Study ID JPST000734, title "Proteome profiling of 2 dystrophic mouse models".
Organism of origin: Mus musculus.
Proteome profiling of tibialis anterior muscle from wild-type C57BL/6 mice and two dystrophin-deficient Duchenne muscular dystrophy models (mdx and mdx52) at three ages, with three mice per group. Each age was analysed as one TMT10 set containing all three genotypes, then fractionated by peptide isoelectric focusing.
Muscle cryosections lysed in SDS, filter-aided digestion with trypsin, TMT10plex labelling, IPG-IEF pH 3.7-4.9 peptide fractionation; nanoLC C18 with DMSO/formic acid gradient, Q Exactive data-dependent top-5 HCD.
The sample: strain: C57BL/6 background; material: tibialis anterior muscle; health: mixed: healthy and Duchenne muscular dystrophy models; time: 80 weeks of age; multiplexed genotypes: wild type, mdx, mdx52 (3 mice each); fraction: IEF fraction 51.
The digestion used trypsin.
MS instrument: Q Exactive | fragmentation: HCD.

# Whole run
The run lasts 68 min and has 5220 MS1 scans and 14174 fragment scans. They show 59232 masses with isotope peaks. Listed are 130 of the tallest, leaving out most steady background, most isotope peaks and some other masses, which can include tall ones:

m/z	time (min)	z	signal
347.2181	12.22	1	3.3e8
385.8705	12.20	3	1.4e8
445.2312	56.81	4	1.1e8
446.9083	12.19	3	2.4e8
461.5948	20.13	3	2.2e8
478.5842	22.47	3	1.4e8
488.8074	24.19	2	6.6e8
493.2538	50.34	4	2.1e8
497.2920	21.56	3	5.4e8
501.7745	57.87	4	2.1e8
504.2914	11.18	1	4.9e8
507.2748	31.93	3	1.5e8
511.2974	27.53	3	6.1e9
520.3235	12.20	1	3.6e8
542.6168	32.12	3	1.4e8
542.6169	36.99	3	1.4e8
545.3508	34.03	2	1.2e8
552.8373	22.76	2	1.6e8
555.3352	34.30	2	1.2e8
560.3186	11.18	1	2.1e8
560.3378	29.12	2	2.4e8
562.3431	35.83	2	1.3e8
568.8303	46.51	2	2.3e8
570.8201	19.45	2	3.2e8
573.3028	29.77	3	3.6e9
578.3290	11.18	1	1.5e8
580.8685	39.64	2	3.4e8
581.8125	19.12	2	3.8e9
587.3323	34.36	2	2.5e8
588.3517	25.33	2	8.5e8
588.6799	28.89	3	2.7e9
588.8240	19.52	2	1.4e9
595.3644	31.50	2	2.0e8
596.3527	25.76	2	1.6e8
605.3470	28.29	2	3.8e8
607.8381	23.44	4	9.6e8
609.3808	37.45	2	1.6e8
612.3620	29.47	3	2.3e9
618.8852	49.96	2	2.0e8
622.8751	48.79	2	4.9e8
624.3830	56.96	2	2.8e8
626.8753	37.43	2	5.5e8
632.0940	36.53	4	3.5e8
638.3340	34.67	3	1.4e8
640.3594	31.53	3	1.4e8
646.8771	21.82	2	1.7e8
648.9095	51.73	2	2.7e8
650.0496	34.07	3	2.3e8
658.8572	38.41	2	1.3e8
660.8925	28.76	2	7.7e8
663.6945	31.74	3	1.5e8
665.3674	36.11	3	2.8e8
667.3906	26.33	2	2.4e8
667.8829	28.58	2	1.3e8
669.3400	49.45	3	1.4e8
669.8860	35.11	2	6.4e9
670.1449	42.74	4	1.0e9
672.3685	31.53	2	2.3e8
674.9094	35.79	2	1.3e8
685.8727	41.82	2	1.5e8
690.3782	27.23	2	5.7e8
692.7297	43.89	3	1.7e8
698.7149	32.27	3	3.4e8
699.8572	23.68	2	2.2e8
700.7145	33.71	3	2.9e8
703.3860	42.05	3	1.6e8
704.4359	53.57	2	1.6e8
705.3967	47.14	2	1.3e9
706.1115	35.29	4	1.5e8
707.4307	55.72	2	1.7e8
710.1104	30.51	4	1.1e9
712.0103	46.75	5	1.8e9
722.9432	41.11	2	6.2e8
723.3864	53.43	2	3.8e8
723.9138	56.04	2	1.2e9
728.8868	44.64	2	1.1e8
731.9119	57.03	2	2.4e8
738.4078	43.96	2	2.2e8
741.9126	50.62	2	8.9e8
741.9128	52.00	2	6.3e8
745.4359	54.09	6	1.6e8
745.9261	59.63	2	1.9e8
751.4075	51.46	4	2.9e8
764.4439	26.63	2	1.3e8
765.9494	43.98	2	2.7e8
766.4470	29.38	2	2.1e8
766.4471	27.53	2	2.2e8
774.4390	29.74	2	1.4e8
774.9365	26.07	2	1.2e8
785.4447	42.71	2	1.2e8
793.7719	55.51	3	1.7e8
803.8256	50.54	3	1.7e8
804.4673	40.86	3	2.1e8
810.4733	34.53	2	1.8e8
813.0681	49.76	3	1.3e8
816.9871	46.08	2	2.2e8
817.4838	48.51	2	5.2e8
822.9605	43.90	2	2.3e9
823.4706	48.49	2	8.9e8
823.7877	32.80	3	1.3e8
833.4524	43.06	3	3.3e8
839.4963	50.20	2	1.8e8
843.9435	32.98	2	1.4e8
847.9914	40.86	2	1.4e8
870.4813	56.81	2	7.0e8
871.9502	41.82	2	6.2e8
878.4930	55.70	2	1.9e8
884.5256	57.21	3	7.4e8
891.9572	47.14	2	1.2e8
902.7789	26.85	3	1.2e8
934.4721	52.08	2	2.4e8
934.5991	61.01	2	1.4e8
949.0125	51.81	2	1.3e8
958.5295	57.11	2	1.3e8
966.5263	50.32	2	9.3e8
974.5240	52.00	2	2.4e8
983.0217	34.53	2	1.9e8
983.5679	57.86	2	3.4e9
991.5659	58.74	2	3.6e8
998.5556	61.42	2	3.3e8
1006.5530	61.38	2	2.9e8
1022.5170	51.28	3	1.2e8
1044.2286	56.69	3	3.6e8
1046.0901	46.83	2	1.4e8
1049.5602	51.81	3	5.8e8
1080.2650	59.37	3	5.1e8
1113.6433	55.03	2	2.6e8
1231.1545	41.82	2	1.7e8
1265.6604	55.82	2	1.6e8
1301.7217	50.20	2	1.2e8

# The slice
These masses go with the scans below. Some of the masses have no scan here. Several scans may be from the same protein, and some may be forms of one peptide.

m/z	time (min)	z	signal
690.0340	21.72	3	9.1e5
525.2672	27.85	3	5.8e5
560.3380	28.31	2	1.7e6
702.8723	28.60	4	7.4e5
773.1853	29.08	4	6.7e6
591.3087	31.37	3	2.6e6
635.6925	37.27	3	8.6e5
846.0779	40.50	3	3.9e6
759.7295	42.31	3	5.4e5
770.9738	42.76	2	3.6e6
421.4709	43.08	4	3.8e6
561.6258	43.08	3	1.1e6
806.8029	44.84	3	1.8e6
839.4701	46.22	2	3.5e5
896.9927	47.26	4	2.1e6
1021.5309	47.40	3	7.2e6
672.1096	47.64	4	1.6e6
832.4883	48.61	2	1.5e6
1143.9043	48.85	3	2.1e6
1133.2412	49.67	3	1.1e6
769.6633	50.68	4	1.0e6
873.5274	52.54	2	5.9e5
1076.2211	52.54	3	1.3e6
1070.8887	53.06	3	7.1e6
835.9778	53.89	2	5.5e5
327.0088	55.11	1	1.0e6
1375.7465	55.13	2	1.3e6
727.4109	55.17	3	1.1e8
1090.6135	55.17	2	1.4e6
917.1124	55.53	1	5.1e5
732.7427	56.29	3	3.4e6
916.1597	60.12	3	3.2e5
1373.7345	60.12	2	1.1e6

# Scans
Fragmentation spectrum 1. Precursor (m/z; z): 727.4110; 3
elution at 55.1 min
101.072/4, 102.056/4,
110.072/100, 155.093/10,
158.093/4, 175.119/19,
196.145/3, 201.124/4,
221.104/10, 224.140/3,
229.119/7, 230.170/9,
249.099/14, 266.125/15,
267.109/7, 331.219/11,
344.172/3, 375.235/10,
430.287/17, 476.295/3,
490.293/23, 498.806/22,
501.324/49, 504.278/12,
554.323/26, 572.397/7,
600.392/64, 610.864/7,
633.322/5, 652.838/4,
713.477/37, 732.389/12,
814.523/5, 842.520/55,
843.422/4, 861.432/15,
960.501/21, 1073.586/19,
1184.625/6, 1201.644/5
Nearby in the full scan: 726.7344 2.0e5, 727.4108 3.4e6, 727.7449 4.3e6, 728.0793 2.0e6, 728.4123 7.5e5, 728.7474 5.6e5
Call: (+229.16)-TVAVLEHQLVEVEETVR (almost certain, 99%)
Peak annotations:
101.072 → immonium Q
102.056 → immonium E
110.072 → immonium H
158.093 → y1-NH3
175.119 → y1
201.124 → internal TV
229.119 → internal VE
230.170 → cleaved tag
249.099 → internal EH-H2O
266.125 → internal HQ
267.109 → internal EH
331.219 → b1
375.235 → y3
430.287 → b2
490.293 → b7^2
501.324 → b3
504.278 → y4
554.323 → b8^2
572.397 → a4
600.392 → b4
610.864 → b9^2
633.322 → y5
713.477 → b5
732.389 → y6
814.523 → a6
842.520 → b6
843.422 → y7-H2O
861.432 → y7
960.501 → y8
1073.586 → y9
1184.625 → y10-NH3
1201.644 → y10

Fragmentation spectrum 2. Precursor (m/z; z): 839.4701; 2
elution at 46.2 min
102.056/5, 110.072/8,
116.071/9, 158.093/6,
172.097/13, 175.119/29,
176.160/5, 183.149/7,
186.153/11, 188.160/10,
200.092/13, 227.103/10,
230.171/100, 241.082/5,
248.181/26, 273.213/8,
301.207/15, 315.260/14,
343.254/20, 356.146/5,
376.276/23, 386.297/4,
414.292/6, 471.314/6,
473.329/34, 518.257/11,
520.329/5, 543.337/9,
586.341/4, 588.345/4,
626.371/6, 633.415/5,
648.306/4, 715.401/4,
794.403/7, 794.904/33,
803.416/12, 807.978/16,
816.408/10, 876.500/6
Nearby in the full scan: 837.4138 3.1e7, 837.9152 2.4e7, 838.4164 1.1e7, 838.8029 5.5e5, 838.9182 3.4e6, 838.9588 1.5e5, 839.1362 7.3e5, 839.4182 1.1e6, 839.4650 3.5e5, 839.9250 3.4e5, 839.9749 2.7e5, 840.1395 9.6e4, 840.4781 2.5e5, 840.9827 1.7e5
Call: no reliable match

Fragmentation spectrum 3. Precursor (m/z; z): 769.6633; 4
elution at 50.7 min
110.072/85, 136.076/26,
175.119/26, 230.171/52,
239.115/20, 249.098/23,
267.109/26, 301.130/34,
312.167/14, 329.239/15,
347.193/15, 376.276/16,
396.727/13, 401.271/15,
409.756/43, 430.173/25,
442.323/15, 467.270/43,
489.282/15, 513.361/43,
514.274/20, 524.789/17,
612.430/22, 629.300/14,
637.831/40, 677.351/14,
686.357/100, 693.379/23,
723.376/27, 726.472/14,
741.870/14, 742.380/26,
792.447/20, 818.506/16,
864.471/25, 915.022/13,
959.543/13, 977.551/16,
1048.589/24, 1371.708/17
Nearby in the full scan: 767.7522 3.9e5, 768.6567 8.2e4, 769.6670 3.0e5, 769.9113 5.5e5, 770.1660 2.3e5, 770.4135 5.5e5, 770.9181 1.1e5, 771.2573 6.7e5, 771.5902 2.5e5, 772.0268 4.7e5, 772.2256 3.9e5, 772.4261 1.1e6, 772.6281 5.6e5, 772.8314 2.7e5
Call: unidentified

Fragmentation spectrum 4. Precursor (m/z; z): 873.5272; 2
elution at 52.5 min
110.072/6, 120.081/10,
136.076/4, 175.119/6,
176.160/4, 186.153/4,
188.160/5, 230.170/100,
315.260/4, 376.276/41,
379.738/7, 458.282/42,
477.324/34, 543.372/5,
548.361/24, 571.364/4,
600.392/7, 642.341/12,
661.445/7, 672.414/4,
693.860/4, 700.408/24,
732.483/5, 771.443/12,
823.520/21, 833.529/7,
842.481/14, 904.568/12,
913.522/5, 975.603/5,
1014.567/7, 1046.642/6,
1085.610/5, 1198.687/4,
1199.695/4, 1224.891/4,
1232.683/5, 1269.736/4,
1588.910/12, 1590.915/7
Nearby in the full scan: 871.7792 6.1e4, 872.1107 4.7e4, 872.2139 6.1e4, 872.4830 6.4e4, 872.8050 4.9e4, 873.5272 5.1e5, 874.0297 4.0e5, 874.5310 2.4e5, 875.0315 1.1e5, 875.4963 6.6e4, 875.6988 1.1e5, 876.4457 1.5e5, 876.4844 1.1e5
Call: (+229.16)-K(+100.02)LEAAATALATK(+229.16) (highly likely, 90%)
Peak annotations:
230.170 → cleaved tag
376.276 → y1
458.282 → b1
477.324 → y2
543.372 → a2
548.361 → y3
571.364 → b2
661.445 → y4
672.414 → a3
700.408 → b3
732.483 → y5
771.443 → b4
833.529 → y6
842.481 → b5
904.568 → y7
913.522 → b6
975.603 → y8
1014.567 → b7
1046.642 → y9
1085.610 → b8
1198.687 → b9
1199.695 → b9 M+1
1269.736 → b10

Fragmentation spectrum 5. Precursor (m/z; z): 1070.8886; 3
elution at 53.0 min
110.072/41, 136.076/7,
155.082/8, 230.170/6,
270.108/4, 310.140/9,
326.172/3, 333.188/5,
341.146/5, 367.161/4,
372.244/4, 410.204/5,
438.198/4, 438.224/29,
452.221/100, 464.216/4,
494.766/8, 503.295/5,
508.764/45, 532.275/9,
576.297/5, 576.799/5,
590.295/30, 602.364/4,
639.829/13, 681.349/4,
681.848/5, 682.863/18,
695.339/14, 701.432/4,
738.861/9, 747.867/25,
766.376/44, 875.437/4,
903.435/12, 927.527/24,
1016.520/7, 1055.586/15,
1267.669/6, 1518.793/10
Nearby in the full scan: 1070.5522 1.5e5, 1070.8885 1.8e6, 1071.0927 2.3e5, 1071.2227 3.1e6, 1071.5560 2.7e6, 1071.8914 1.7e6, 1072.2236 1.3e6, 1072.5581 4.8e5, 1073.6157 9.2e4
Call: (+229.16)-AAC(+57.02)YAHLYVTDVVPGPPDGAPEVVAVTGR (almost certain, 99%)
Peak annotations:
110.072 → immonium H
136.076 → immonium Y
155.082 → internal PG
230.170 → cleaved tag
270.108 → internal PDG
310.140 → internal PPD
326.172 → internal PEV
333.188 → y3
341.146 → internal PDGA
367.161 → internal GPPD
372.244 → b2
438.198 → internal PPDGA
452.221 → b6^2
464.216 → internal PGPPD
503.295 → y5
508.764 → b7^2
532.275 → b3
576.799 → y12-H2O^2
590.295 → b8^2
602.364 → y6
639.829 → b9^2
681.349 → b10-H2O^2
681.848 → b10-H2O^2 M+1
682.863 → y14^2
695.339 → b4
701.432 → y7
738.861 → b11-H2O^2
747.867 → b11^2
766.376 → b5
875.437 → a6
903.435 → b6
927.527 → y9
1016.520 → b7
1055.586 → y11
1267.669 → y13
1518.793 → y16

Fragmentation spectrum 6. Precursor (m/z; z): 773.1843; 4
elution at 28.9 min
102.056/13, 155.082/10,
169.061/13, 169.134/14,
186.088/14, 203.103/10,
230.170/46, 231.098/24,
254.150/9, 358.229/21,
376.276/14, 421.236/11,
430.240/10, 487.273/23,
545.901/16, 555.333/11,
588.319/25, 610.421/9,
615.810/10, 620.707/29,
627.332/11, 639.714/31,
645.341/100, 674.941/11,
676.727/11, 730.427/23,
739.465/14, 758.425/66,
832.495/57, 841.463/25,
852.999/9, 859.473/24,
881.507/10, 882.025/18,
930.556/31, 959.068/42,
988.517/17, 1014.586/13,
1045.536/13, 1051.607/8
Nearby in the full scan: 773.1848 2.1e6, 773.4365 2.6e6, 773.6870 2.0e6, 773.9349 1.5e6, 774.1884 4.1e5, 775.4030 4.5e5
Call: (+229.16)-QETGITEGQGPVGEEEEK(+229.16)K(+229.16)K(+229.16) (almost certain, 99%)
Peak annotations:
102.056 → immonium E
155.082 → internal GP
186.088 → internal GQ
203.103 → internal ET-CO
230.170 → cleaved tag
231.098 → internal ET
254.150 → internal GPV
358.229 → b1
376.276 → y1
487.273 → b2
545.901 → y3^2
555.333 → y8^3
588.319 → b3
610.421 → y4^2
620.707 → y10^3
627.332 → b4-H2O
639.714 → y11^3
645.341 → b4
674.941 → y5^2
730.427 → a5
739.465 → y6^2
758.425 → b5
832.495 → y8^2
841.463 → b6-H2O
859.473 → b6
882.025 → y9^2
930.556 → y10^2
959.068 → y11^2
988.517 → b7
1014.586 → y12-NH3^2
1045.536 → b8
1051.607 → y13^2

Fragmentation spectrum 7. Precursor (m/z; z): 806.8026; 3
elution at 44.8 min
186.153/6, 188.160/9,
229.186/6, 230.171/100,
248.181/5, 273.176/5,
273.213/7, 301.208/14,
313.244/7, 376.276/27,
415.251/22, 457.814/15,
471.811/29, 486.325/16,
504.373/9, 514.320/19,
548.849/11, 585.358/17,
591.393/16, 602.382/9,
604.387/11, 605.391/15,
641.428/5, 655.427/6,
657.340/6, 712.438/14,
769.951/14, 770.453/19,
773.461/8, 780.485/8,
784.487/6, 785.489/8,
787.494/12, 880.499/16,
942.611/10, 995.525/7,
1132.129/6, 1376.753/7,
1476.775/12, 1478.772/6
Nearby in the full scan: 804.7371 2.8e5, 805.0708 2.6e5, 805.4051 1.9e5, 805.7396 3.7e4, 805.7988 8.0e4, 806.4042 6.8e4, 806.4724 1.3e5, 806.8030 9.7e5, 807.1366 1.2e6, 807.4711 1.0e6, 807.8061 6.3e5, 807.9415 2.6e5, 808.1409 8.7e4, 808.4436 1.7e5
Call: (+229.16)-ANVAK(+229.16)PGLVDDFEK(+100.02)K(+229.16) (highly likely, 90%)
Peak annotations:
230.171 → cleaved tag
273.213 → a1
301.208 → b1
376.276 → y1
415.251 → b2
471.811 → b5^2
486.325 → a3
514.320 → b3
548.849 → b7^2
585.358 → b4
604.387 → y2
605.391 → b8^2
712.438 → b10^2
769.951 → b11^2
770.453 → b11^2 M+1
880.499 → y4
942.611 → b5
995.525 → y5
1476.775 → y10

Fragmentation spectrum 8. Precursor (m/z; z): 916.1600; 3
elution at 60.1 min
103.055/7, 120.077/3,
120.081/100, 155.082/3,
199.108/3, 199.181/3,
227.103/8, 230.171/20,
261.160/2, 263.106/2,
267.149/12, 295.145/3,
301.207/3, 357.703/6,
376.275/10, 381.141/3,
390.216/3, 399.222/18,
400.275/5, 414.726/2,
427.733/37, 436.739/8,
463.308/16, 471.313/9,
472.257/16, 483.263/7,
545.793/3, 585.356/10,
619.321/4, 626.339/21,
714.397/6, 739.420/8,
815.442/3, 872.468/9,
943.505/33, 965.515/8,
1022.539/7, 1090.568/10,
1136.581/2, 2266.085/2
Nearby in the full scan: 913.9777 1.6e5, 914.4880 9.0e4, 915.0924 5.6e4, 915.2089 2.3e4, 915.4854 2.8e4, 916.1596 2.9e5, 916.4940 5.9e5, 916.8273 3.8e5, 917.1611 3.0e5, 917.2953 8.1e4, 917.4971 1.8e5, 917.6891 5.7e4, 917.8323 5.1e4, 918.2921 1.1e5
Call: (+229.16)-AVANETGAFFFLINGPEIM(+31.99)SK(+229.16) (highly likely, 90%)
Peak annotations:
120.081 → immonium F
155.082 → internal GP
199.108 → internal PE-CO
227.103 → internal PE
230.171 → cleaved tag
261.160 → internal FL
267.149 → internal FF-CO
295.145 → internal FF
301.207 → b1
376.275 → y1
400.275 → b2
463.308 → y2
471.313 → b3
483.263 → y6^2
585.356 → b4
626.339 → y3
714.397 → b5
739.420 → y4
815.442 → b6
872.468 → b7
943.505 → b8
965.515 → y6
1022.539 → y7
1090.568 → b9
1136.581 → y8

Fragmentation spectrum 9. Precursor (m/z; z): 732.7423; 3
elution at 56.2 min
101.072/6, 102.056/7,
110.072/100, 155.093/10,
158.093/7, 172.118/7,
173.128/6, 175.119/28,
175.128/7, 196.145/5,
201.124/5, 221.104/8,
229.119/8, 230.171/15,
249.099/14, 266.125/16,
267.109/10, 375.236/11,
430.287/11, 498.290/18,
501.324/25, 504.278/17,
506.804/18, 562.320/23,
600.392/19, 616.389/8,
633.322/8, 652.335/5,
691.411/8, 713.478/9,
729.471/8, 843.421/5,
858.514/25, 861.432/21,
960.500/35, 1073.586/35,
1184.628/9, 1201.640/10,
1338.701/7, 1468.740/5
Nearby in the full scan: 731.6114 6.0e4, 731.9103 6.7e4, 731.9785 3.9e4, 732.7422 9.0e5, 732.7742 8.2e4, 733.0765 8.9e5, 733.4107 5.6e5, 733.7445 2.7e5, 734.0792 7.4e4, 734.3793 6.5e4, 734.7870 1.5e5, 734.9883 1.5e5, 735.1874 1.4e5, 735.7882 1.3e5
Call: no reliable match

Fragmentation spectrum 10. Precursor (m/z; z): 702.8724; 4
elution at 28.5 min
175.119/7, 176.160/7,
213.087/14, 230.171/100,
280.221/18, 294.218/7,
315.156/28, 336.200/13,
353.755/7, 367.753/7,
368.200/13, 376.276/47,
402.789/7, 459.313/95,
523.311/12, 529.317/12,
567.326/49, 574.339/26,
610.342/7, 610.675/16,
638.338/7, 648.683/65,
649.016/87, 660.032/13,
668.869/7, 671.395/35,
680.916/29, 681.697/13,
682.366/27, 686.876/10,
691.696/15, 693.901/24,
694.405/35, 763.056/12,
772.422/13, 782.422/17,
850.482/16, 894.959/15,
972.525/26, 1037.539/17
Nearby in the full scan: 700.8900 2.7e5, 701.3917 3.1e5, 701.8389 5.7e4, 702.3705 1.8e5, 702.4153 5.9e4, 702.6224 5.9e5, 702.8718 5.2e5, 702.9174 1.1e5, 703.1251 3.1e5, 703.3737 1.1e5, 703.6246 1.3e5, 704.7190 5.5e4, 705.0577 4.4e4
Call: (+229.16)-K(+229.16)FYNK(+229.16)SEDEDEPDM(+15.99)K(+229.16) selected as M+1 (almost certain, 99%)
Peak annotations:
230.171 → cleaved tag
294.218 → b1^2
336.200 → y4-CH4SO^2
367.753 → b2^2
368.200 → y4^2
376.276 → y1
459.313 → y2-CH4SO
523.311 → y2
567.326 → b8^3
574.339 → y3-CH4SO
610.342 → b9^3
610.675 → b9^3 M+1
638.338 → y3
648.683 → b10^3
649.016 → b10^3 M+1
671.395 → y4-CH4SO
691.696 → b11^3
850.482 → b8^2
972.525 → b10^2

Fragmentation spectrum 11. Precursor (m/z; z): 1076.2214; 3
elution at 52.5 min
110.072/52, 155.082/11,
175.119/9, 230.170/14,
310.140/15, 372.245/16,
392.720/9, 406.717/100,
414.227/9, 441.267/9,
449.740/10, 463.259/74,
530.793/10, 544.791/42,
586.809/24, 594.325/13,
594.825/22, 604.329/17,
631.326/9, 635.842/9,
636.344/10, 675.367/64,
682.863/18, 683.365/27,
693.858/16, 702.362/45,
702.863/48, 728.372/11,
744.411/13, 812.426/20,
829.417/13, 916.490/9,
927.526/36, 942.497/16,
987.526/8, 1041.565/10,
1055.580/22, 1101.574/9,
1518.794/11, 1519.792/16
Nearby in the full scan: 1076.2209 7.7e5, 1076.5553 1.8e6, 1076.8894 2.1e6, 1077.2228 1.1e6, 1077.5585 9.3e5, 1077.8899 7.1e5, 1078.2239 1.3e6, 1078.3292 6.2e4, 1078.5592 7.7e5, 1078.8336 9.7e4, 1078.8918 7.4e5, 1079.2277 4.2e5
Call: (+229.16)-AAC(+57.02)YAHLYVTDVVP(+15.99)GPPDGAPEVVAVTGR (less likely, 20%); or (+229.16)-AAC(+57.02)YAH(+15.99)LYVTDVVPGPPDGAPEVVAVTGR (less likely, 15%)
Peak annotations, taking the likeliest candidate:
110.072 → immonium H
175.119 → y1
230.170 → cleaved tag
310.140 → internal PPD
372.245 → b2
682.863 → y14^2
683.365 → y14^2 M+1
702.362 → y15-H2O^2
702.863 → y15-NH3^2
927.526 → y9
1055.580 → y11

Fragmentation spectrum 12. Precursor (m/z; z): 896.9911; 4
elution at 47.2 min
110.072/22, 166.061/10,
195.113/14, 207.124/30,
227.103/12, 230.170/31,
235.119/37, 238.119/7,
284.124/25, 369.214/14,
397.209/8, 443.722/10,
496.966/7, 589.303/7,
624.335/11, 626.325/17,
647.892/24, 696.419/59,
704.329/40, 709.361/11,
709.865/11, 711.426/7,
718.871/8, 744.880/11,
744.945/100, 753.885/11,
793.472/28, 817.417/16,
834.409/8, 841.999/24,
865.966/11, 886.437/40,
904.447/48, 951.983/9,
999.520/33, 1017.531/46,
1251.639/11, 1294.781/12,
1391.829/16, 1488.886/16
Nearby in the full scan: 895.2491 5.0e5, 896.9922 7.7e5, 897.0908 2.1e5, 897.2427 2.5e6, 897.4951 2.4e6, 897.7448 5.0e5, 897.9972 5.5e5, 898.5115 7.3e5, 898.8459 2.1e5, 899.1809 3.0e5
Call: (+229.16)-TEEDLSLPHPSAPEGLPPPPPK(+229.16)ETFSK(+229.16) (almost certain, 99%)
Peak annotations:
110.072 → immonium H
195.113 → internal PP
207.124 → internal PH-CO
227.103 → internal PE
230.170 → cleaved tag
235.119 → internal PH
284.124 → internal PEG
397.209 → internal PEGL
496.966 → y9^3
589.303 → b3
626.325 → b9^2
647.892 → y7^2
696.419 → y8^2
704.329 → b4
709.361 → b11-H2O^2
709.865 → b11-H2O^2 M+1
711.426 → y4
744.880 → b12-H2O^2
744.945 → y9^2
753.885 → b12^2
793.472 → y10^2
817.417 → b5
841.999 → y11^2
886.437 → b6-H2O
904.447 → b6
951.983 → b16^2
999.520 → b7-H2O
1017.531 → b7
1251.639 → b9
1294.781 → y7
1391.829 → y8
1488.886 → y9

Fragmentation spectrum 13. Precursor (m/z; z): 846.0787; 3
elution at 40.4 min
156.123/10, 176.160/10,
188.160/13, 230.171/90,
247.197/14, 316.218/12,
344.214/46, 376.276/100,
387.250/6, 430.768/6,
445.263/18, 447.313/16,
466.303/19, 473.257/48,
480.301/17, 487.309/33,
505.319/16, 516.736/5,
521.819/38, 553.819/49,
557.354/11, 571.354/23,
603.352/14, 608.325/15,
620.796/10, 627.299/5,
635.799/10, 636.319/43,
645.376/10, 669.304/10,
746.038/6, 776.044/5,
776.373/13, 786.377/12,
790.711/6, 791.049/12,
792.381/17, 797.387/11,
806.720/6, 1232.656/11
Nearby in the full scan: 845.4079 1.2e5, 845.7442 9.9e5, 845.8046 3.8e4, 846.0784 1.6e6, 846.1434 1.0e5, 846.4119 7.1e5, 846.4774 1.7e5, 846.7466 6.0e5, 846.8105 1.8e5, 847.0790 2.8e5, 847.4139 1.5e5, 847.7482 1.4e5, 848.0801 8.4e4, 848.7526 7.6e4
Call: no confident match

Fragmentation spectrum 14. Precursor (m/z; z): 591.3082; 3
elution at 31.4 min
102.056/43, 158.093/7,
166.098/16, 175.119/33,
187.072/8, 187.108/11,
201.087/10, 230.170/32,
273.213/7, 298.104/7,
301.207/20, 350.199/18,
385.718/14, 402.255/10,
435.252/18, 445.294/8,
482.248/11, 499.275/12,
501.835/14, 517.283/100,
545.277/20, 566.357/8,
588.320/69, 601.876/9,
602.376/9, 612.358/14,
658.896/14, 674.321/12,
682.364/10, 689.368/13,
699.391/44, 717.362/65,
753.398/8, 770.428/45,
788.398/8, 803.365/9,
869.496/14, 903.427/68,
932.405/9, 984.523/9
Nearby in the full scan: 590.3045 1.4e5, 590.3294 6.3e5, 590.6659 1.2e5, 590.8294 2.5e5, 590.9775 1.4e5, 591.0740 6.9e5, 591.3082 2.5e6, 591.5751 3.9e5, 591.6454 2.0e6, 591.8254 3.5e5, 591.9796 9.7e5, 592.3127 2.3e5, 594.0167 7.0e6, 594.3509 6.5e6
Call: (+229.16)-VSNIPEDAQGVEER (about even, 55%)
Peak annotations:
102.056 → immonium E
158.093 → y1-NH3
175.119 → y1
230.170 → cleaved tag
717.362 → y6
788.398 → y7
869.496 → b6
903.427 → y8
984.523 → b7

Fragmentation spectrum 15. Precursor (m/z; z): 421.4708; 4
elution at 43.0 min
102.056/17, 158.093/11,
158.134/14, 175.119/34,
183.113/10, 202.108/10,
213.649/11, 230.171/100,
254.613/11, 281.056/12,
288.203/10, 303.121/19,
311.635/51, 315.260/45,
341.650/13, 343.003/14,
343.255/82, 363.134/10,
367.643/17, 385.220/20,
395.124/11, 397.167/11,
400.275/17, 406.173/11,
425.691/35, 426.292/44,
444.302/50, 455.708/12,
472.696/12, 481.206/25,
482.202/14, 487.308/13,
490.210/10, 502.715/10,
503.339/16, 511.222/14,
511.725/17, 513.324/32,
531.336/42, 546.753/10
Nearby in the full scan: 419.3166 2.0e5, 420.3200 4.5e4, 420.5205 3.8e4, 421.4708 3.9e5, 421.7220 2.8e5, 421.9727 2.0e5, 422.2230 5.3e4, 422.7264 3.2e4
Call: (+229.16)-ITSLEVENQNLR plus a calcium ion in place of two protons (+37.947 Da), site not determined (highly likely, 90%)
Peak annotations:
102.056 → immonium E
158.093 → y1-NH3
175.119 → y1
230.171 → cleaved tag
288.203 → y2
315.260 → a1
343.255 → b1
385.220 → y3-NH3
397.167 → y6-H2O^2
406.173 → y6^2
426.292 → b2-H2O
444.302 → b2
455.708 → y7^2
503.339 → a3
511.222 → y8-H2O^2
511.725 → y8-H2O^2 M+1
513.324 → b3-H2O
531.336 → b3

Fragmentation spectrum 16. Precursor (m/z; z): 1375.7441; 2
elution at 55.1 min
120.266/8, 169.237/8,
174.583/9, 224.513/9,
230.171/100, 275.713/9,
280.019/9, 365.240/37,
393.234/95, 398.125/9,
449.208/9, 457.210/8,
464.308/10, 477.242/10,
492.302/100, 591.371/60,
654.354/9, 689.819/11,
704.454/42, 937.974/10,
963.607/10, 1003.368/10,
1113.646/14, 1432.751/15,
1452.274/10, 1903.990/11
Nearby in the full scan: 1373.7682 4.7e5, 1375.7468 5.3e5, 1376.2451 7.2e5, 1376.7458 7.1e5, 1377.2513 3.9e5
Call: (+229.16)-YVVLQTEGSIPTSTVIINEASGSR (about even, 60%)
Peak annotations:
230.171 → cleaved tag
365.240 → a1
393.234 → b1
464.308 → a2
477.242 → y5
492.302 → b2
591.371 → b3
704.454 → b4

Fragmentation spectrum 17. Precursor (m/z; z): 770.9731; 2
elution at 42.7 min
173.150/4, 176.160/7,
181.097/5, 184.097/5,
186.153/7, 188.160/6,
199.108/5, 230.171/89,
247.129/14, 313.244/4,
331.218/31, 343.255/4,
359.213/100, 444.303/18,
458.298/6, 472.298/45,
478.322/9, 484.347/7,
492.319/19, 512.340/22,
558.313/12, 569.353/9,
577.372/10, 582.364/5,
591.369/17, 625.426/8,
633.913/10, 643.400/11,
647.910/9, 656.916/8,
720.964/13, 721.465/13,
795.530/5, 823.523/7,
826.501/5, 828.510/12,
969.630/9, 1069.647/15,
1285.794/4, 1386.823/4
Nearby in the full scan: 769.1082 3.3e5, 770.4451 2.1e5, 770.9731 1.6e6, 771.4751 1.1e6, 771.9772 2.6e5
Call: (+229.16)-ELPGK(+100.02)PTIK(+229.16) (highly likely, 85%)
Peak annotations:
230.171 → cleaved tag
331.218 → a1
359.213 → b1
444.303 → a2
472.298 → b2
569.353 → b3
1069.647 → y7

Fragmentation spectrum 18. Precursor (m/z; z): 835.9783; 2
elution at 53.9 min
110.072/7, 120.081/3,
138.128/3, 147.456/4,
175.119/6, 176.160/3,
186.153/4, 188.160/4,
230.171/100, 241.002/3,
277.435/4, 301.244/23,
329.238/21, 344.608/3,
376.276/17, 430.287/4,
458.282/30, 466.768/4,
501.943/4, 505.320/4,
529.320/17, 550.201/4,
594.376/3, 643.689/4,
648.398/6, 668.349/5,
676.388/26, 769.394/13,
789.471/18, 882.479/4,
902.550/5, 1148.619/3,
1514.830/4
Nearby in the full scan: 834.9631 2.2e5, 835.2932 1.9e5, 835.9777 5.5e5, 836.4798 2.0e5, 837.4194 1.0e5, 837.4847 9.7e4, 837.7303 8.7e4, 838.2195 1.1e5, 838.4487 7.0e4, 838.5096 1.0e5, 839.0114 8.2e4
Call: (+229.16)-VEAFLITM(+31.99)EK(+229.16) (highly likely, 90%)
Peak annotations:
120.081 → immonium F
230.171 → cleaved tag
301.244 → a1
329.238 → b1
376.276 → y1
430.287 → a2
458.282 → b2
505.320 → y2
529.320 → b3
668.349 → y3
676.388 → b4
769.394 → y4
789.471 → b5
882.479 → y5
902.550 → b6
1148.619 → b8-H2O

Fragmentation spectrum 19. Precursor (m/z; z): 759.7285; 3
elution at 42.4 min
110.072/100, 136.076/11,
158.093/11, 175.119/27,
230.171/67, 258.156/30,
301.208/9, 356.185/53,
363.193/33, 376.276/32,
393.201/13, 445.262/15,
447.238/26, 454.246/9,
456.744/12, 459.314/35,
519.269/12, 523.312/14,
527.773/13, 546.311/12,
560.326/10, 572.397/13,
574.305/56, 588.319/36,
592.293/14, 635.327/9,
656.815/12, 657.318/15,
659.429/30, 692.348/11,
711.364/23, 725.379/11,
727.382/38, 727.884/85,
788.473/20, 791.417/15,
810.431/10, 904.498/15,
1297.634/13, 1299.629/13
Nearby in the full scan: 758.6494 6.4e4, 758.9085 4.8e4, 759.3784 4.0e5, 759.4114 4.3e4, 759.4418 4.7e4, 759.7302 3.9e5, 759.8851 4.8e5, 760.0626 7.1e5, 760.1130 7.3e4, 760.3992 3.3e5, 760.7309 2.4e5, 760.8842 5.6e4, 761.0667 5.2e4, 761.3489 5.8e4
Call: (+229.16)-ASGEHVTE(+14.02)EEIESLM(+15.99)K(+229.16) (more likely than not, 80%); or (+229.16)-ASGEHVTEE(+14.02)EIESLM(+15.99)K(+229.16) (less likely, 5%)
Peak annotations, taking the likeliest candidate:
110.072 → immonium H
230.171 → cleaved tag
301.208 → b1
356.185 → b5^2
376.276 → y1
445.262 → b3
447.238 → b7-H2O^2
459.314 → y2-CH4SO
523.312 → y2
527.773 → b8^2
546.311 → a4
572.397 → y3-CH4SO
574.305 → b4
592.293 → b9^2
656.815 → b10^2
657.318 → b10^2 M+1
659.429 → y4-CH4SO
711.364 → b5
725.379 → y10-H2O^2
788.473 → y5-CH4SO
810.431 → b6

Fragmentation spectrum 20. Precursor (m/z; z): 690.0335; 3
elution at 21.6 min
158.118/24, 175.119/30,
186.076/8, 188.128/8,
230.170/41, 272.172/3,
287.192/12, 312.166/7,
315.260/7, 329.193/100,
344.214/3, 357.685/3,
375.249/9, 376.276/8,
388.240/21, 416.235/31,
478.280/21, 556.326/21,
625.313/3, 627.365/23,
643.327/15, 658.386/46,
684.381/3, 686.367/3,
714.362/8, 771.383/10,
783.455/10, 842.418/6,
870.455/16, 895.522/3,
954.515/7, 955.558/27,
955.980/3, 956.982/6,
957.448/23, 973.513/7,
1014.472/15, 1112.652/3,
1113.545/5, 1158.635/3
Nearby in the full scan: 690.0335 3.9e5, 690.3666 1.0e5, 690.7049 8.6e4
Call: (+229.16)-GEP(+15.99)GGAGADGVPGK(+229.16)DGPR (more likely than not, 70%)
Peak annotations:
175.119 → y1
230.170 → cleaved tag
272.172 → y2
287.192 → b1
312.166 → y3-NH3
329.193 → y3
388.240 → a2
416.235 → b2
478.280 → y7^2
556.326 → y9^2
625.313 → b5-H2O
627.365 → internal PGK(+229.16)D
643.327 → b5
686.367 → a6
714.362 → b6
771.383 → b7
842.418 → b8
870.455 → b15^2
955.558 → y7
957.448 → b9
1014.472 → b10
1113.545 → b11

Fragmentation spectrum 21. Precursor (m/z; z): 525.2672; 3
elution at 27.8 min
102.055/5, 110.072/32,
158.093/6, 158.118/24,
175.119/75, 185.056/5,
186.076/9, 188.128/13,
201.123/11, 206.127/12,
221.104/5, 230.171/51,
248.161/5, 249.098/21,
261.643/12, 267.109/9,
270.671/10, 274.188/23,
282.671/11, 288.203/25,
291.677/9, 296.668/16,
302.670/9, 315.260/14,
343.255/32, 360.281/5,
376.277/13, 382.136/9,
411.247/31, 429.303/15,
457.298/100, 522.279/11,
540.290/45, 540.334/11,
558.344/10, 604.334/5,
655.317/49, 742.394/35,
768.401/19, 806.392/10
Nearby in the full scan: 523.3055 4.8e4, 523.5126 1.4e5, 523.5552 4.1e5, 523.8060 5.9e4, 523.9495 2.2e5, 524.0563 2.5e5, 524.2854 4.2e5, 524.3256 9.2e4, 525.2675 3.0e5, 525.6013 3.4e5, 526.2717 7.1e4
Call: (+229.16)-LNM(+15.99)SDLDEHVR (almost certain, 99%)
Peak annotations:
102.055 → immonium E
110.072 → immonium H
158.093 → y1-NH3
175.119 → y1
206.127 → y3^2
230.171 → cleaved tag
249.098 → internal EH-H2O
261.643 → y4-H2O^2
267.109 → internal EH
274.188 → y2
315.260 → a1
343.255 → b1
382.136 → internal DEH
411.247 → y3
429.303 → a2
457.298 → b2
522.279 → y4-H2O
540.290 → y4
540.334 → b3-CH4SO
604.334 → b3
655.317 → y5
742.394 → b5-CH4SO
768.401 → y6
806.392 → b5

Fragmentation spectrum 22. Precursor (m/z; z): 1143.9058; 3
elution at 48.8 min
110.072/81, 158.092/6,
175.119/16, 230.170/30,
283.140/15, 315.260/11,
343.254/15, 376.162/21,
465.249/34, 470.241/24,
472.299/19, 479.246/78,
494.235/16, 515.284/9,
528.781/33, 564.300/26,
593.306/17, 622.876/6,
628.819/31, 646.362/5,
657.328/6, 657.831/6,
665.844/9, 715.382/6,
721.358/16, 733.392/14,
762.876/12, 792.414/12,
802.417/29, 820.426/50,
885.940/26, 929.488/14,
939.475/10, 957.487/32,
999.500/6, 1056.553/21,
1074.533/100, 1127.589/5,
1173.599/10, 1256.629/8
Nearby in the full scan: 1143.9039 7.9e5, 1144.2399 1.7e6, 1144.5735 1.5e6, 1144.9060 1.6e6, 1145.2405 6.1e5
Call: (+229.16)-IESSSSHVAEGQTLDLNC(+57.02)VVPGQAQVTW(+31.99)R (highly likely, 90%)
Peak annotations:
110.072 → immonium H
158.092 → y1-NH3
175.119 → y1
230.170 → cleaved tag
283.140 → internal PGQ
315.260 → a1
343.254 → b1
376.162 → y2-NH3
470.241 → b7-H2O^2
472.299 → b2
479.246 → b7^2
494.235 → y3
528.781 → b8^2
564.300 → b9^2
593.306 → y4
628.819 → b10^2
646.362 → b4
657.328 → b11^2
657.831 → b11^2 M+1
715.382 → b5-H2O
721.358 → y5
733.392 → b5
762.876 → b13-H2O^2
802.417 → b6-H2O
820.426 → b6
885.940 → b15^2
929.488 → a7
939.475 → b7-H2O
957.487 → b7
999.500 → b17^2
1056.553 → b8
1074.533 → y9
1127.589 → b9
1173.599 → y10
1256.629 → b10

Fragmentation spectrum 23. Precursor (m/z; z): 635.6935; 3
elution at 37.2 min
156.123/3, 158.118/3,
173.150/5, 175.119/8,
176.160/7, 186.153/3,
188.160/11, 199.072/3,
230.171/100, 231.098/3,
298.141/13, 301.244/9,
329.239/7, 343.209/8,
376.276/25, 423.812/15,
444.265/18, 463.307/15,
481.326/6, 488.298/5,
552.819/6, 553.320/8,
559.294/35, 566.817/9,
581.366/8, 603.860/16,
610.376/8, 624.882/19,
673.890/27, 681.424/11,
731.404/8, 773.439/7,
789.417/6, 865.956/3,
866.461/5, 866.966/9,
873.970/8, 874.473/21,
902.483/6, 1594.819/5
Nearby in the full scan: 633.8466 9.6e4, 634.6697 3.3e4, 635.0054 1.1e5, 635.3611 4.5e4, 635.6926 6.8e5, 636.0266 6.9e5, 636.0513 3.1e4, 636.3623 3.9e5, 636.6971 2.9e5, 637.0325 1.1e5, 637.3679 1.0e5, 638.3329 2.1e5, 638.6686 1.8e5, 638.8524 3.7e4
Call: (+229.16)-VDDSK(+229.16)EYFSK(+229.16) (almost certain, 99%)
Peak annotations:
230.171 → cleaved tag
301.244 → a1
329.239 → b1
376.276 → y1
444.265 → b2
463.307 → y2
559.294 → b3
566.817 → b6^2
610.376 → y3
673.890 → y7^2
731.404 → y8^2
773.439 → y4
902.483 → y5

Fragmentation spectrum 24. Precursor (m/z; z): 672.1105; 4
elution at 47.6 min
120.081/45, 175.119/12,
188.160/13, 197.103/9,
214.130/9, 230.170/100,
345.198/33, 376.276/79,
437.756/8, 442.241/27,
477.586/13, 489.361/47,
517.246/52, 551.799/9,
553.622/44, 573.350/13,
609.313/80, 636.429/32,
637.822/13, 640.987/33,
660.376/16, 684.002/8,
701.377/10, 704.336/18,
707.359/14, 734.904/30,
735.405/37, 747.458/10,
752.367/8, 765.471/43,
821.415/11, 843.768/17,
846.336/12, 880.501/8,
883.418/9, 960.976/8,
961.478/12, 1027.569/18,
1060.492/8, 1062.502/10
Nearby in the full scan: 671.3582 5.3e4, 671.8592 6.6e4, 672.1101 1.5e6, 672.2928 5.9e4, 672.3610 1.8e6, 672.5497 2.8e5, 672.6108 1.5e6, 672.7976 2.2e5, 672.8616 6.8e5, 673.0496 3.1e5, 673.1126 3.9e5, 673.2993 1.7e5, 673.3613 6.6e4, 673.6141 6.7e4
Call: (+229.16)-DGDK(+229.16)NNDGRIDFDEFLK(+229.16) (almost certain, 99%)
Peak annotations:
120.081 → immonium F
214.130 → internal GR
230.170 → cleaved tag
345.198 → b1
376.276 → y1
437.756 → b4^2
442.241 → internal DGRI
477.586 → b9^3
489.361 → y2
517.246 → b3
551.799 → b6^2
553.622 → b11^3
609.313 → b7^2
636.429 → y3
637.822 → b8^2
640.987 → b13^3
684.002 → b14^3
701.377 → internal DK(+229.16)NN
707.359 → b9-NH3^2
734.904 → y10^2
735.405 → y10^2 M+1
747.458 → y4-H2O
765.471 → y4
821.415 → b11-NH3^2
880.501 → y5
960.976 → b13^2
961.478 → b13^2 M+1
1027.569 → y6

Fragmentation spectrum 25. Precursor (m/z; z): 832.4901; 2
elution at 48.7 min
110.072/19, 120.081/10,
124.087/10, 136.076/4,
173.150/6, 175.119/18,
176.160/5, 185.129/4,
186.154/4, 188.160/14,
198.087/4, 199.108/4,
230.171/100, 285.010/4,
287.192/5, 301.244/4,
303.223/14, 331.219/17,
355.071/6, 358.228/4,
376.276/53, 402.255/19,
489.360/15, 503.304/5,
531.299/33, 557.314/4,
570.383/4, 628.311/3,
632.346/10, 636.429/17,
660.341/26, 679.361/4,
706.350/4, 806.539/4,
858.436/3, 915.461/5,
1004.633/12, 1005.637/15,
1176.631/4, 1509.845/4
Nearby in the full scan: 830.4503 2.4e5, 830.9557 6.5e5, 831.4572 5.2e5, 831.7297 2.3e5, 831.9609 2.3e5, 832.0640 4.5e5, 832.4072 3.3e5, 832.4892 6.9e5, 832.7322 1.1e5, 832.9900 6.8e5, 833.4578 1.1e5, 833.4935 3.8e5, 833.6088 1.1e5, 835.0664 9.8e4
Call: (+229.16)-TAEEPTGIFLK(+229.16) (almost certain, 99%)
Peak annotations:
120.081 → immonium F
199.108 → internal PT
230.171 → cleaved tag
303.223 → a1
331.219 → b1
376.276 → y1
402.255 → b2
489.360 → y2
503.304 → a3
531.299 → b3
632.346 → a4
636.429 → y3
660.341 → b4
806.539 → y5
858.436 → b6
915.461 → b7
1004.633 → y7

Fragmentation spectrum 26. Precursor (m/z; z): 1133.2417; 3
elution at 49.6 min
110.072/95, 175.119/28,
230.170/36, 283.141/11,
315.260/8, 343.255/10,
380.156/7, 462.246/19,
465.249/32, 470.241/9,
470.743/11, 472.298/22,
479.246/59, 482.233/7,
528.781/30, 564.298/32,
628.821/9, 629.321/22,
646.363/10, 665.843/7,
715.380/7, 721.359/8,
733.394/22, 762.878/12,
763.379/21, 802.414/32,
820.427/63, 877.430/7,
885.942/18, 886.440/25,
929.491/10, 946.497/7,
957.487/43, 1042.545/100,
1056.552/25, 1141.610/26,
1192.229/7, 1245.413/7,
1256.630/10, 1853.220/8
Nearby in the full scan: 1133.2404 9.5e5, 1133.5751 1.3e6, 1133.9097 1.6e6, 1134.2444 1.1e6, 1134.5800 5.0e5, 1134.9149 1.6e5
Compared with scan 22, the neutral mass is about 31.99 Da lighter. The peaks in common include that scan's b7^2, b8, b8^2, b9^2, b10, b10^2, b15^2 and y1. Shifted by that mass: scan 22's y3 to 462.246, y9 to 1042.545, y10 to 1141.610.
Call: (+229.16)-IESSSSHVAEGQTLDLNC(+57.02)VVPGQAQVTWR (almost certain, 99%)
Peak annotations:
110.072 → immonium H
175.119 → y1
230.170 → cleaved tag
283.141 → internal PGQ
315.260 → a1
343.255 → b1
462.246 → y3
470.241 → b7-H2O^2
470.743 → b7-H2O^2 M+1
472.298 → b2
479.246 → b7^2
482.233 → internal PGQAQ
528.781 → b8^2
564.298 → b9^2
628.821 → b10^2
646.363 → b4
715.380 → b5-H2O
721.359 → b12^2
733.394 → b5
762.878 → b13-H2O^2
763.379 → b13-NH3^2
802.414 → b6-H2O
820.427 → b6
877.430 → b15-NH3^2
885.942 → b15^2
886.440 → b15^2 M+1
929.491 → a7
957.487 → b7
1042.545 → y9
1056.552 → b8
1141.610 → y10
1256.630 → b10

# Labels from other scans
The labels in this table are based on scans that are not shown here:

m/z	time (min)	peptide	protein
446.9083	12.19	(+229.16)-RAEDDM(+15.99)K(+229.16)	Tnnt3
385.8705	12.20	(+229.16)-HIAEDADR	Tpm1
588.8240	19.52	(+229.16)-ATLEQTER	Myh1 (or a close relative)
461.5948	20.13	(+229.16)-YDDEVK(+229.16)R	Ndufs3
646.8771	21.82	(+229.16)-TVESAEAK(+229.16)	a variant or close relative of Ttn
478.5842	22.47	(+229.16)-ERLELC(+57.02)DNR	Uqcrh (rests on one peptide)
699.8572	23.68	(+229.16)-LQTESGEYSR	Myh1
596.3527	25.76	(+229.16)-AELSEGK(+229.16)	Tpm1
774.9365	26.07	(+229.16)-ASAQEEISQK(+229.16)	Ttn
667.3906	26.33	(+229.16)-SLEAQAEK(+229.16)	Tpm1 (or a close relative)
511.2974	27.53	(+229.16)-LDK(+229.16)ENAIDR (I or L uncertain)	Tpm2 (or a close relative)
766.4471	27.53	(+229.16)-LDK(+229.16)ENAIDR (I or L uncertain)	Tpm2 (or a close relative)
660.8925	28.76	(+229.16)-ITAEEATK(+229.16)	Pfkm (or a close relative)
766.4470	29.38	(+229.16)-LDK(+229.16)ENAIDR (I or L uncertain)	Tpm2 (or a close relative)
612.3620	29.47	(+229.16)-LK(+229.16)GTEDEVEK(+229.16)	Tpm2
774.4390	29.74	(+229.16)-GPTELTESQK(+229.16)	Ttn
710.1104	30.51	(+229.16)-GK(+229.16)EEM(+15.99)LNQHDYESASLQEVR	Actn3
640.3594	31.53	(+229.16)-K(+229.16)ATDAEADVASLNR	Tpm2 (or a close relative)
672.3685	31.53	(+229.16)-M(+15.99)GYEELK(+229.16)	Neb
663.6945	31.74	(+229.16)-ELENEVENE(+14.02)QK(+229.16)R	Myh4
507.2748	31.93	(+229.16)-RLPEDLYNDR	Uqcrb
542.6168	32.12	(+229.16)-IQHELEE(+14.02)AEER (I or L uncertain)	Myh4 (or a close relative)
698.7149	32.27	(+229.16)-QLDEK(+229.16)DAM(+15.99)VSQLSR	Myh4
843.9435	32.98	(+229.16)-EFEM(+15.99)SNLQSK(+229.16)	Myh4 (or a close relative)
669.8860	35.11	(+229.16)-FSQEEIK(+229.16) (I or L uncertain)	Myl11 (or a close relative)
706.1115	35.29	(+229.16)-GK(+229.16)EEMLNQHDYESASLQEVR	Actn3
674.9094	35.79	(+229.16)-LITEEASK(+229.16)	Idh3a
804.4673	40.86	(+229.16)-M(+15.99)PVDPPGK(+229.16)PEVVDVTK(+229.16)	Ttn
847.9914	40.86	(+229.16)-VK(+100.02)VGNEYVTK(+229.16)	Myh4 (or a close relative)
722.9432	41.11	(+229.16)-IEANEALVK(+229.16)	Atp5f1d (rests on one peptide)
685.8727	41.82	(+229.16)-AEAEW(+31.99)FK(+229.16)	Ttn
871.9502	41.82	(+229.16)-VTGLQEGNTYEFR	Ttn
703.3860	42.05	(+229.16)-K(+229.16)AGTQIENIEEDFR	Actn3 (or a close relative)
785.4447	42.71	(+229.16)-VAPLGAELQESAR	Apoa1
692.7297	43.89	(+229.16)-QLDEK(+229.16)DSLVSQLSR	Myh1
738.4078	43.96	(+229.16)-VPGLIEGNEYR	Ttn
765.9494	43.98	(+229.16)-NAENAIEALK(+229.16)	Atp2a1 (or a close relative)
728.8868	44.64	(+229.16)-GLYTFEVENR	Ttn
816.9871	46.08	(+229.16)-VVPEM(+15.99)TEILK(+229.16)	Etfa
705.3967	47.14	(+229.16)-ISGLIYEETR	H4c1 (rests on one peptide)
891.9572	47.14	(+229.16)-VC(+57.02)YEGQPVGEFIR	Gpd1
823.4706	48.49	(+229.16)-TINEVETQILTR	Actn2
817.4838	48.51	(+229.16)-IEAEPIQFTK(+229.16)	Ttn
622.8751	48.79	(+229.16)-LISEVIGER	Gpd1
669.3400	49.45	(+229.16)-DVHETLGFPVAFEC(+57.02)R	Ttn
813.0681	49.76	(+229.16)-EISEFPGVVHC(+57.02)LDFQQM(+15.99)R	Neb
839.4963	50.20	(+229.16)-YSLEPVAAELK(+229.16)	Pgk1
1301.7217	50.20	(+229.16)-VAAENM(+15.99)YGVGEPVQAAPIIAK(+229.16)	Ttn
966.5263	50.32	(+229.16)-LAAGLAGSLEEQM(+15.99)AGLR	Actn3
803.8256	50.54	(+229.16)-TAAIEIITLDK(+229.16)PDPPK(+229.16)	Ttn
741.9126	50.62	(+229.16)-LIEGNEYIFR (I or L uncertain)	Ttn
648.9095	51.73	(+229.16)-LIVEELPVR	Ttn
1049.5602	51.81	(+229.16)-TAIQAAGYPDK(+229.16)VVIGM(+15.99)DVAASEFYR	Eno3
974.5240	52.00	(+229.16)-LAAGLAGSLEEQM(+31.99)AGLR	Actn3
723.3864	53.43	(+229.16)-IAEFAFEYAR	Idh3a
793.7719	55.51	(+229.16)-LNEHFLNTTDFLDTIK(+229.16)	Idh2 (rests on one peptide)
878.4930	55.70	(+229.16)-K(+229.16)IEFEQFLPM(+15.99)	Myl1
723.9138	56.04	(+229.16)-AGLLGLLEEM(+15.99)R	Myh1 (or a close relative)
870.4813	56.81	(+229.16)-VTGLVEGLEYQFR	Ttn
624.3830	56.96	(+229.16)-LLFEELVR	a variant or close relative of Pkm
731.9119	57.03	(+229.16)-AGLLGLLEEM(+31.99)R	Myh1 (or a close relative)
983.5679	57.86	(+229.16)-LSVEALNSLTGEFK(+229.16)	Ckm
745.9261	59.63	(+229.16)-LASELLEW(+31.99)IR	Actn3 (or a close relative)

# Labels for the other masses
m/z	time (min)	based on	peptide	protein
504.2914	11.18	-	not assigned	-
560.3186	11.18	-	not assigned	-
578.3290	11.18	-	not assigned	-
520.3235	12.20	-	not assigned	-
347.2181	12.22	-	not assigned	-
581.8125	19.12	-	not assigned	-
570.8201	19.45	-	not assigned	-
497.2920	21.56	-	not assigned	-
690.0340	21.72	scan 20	(+229.16)-GEP(+15.99)GGAGADGVPGK(+229.16)DGPR (uncertain)	Col3a1, if the peptide is right
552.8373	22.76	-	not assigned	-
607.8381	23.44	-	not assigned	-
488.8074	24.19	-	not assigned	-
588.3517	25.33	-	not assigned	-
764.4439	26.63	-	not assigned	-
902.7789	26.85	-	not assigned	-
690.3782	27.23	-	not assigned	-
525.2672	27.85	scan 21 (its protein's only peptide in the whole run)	(+229.16)-LNM(+15.99)SDLDEHVR	Ampd3 (rests on one peptide)
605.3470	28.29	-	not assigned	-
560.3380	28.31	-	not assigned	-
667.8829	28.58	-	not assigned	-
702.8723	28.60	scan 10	(+229.16)-K(+229.16)FYNK(+229.16)SEDEDEPDM(+15.99)K(+229.16) selected as M+1	Ryr1
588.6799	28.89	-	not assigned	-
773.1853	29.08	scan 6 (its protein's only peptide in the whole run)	(+229.16)-QETGITEGQGPVGEEEEK(+229.16)K(+229.16)K(+229.16)	Denr (rests on one peptide)
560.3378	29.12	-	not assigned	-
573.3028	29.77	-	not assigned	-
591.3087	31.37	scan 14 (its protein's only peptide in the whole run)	(+229.16)-VSNIPEDAQGVEER (uncertain)	Kif13b, if the peptide is right (rests on one peptide)
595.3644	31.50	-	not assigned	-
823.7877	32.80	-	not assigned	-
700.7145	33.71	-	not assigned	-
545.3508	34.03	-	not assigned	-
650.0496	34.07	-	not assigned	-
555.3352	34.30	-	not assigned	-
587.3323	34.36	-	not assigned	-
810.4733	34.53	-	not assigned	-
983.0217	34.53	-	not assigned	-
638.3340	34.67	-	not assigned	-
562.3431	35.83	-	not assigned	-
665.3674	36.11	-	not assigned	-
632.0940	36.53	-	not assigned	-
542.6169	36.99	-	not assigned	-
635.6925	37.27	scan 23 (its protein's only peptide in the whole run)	(+229.16)-VDDSK(+229.16)EYFSK(+229.16)	Prdx2 (rests on one peptide)
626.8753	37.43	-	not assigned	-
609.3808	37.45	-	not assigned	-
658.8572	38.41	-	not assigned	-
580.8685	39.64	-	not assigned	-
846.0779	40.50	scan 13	not assigned	-
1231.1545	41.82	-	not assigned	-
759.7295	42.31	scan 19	(+229.16)-ASGEHVTE(+14.02)EEIESLM(+15.99)K(+229.16) (site uncertain)	Tnnc2
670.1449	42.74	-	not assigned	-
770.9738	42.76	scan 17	(+229.16)-ELPGK(+100.02)PTIK(+229.16)	Mybpc2
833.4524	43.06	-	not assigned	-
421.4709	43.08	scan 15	(+229.16)-ITSLEVENQNLR with a calcium ion in place of two protons (+37.947 Da); the site is not settled	Eef1d
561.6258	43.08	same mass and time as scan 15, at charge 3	(+229.16)-ITSLEVENQNLR + a calcium ion in place of two protons (+37.947 Da) (site open)	Eef1d
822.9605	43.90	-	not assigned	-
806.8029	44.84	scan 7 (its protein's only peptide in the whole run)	(+229.16)-ANVAK(+229.16)PGLVDDFEK(+100.02)K(+229.16)	Atp5pd (rests on one peptide)
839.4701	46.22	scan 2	not assigned	-
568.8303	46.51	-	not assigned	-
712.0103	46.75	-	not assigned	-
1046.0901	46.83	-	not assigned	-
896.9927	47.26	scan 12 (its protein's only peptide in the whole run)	(+229.16)-TEEDLSLPHPSAPEGLPPPPPK(+229.16)ETFSK(+229.16)	Xirp1 (rests on one peptide)
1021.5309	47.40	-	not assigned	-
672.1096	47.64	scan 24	(+229.16)-DGDK(+229.16)NNDGRIDFDEFLK(+229.16)	Tnnc2
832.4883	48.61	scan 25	(+229.16)-TAEEPTGIFLK(+229.16)	Mybpc2
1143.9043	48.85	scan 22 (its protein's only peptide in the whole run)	(+229.16)-IESSSSHVAEGQTLDLNC(+57.02)VVPGQAQVTW(+31.99)R	Hspg2 (rests on one peptide)
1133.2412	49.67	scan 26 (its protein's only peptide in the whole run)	(+229.16)-IESSSSHVAEGQTLDLNC(+57.02)VVPGQAQVTWR	Hspg2 (rests on one peptide)
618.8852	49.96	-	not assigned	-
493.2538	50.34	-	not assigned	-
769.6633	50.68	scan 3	not assigned	-
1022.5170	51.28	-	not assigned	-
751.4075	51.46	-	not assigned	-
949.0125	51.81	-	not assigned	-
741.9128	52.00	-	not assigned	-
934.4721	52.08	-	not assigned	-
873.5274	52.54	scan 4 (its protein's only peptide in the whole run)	(+229.16)-K(+100.02)LEAAATALATK(+229.16)	Rpl4 (rests on one peptide)
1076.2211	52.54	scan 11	(+229.16)-AAC(+57.02)YAHLYVTDVVP(+15.99)GPPDGAPEVVAVTGR (only a guess)	Speg, if the peptide is right
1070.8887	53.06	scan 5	(+229.16)-AAC(+57.02)YAHLYVTDVVPGPPDGAPEVVAVTGR	Speg
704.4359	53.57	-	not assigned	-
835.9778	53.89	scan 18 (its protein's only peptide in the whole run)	(+229.16)-VEAFLITM(+31.99)EK(+229.16)	Ide (rests on one peptide)
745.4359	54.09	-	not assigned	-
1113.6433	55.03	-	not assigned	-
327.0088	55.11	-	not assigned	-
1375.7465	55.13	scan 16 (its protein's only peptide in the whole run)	(+229.16)-YVVLQTEGSIPTSTVIINEASGSR (uncertain)	Khk, if the peptide is right (rests on one peptide)
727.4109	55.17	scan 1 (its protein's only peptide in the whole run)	(+229.16)-TVAVLEHQLVEVEETVR	Trim72 (rests on one peptide)
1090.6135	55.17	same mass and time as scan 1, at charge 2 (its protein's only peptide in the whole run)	(+229.16)-TVAVLEHQLVEVEETVR	Trim72 (rests on one peptide)
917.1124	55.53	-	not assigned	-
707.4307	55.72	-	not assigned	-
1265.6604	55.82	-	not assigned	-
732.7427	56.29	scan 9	not assigned	-
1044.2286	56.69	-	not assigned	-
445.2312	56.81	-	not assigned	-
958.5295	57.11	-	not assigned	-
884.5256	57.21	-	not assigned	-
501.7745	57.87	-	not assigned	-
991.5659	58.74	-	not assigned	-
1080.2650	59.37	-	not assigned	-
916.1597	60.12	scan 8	(+229.16)-AVANETGAFFFLINGPEIM(+31.99)SK(+229.16)	Vcp
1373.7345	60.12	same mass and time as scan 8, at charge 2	(+229.16)-AVANETGAFFFLINGPEIM(+31.99)SK(+229.16)	Vcp
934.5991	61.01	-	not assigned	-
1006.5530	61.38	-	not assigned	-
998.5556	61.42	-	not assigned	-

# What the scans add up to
- Scans 17 and 25: 2 peptides of Myosin-binding protein C, fast-type (Mybpc2, Q5XKE0). These scans cover residues 42-52 and 75-83 of its 1136 residues.
- Scans 19 and 24: 2 peptides of Troponin C, skeletal muscle (Tnnc2, P20801). These scans cover residues 122-154 of its 160 residues.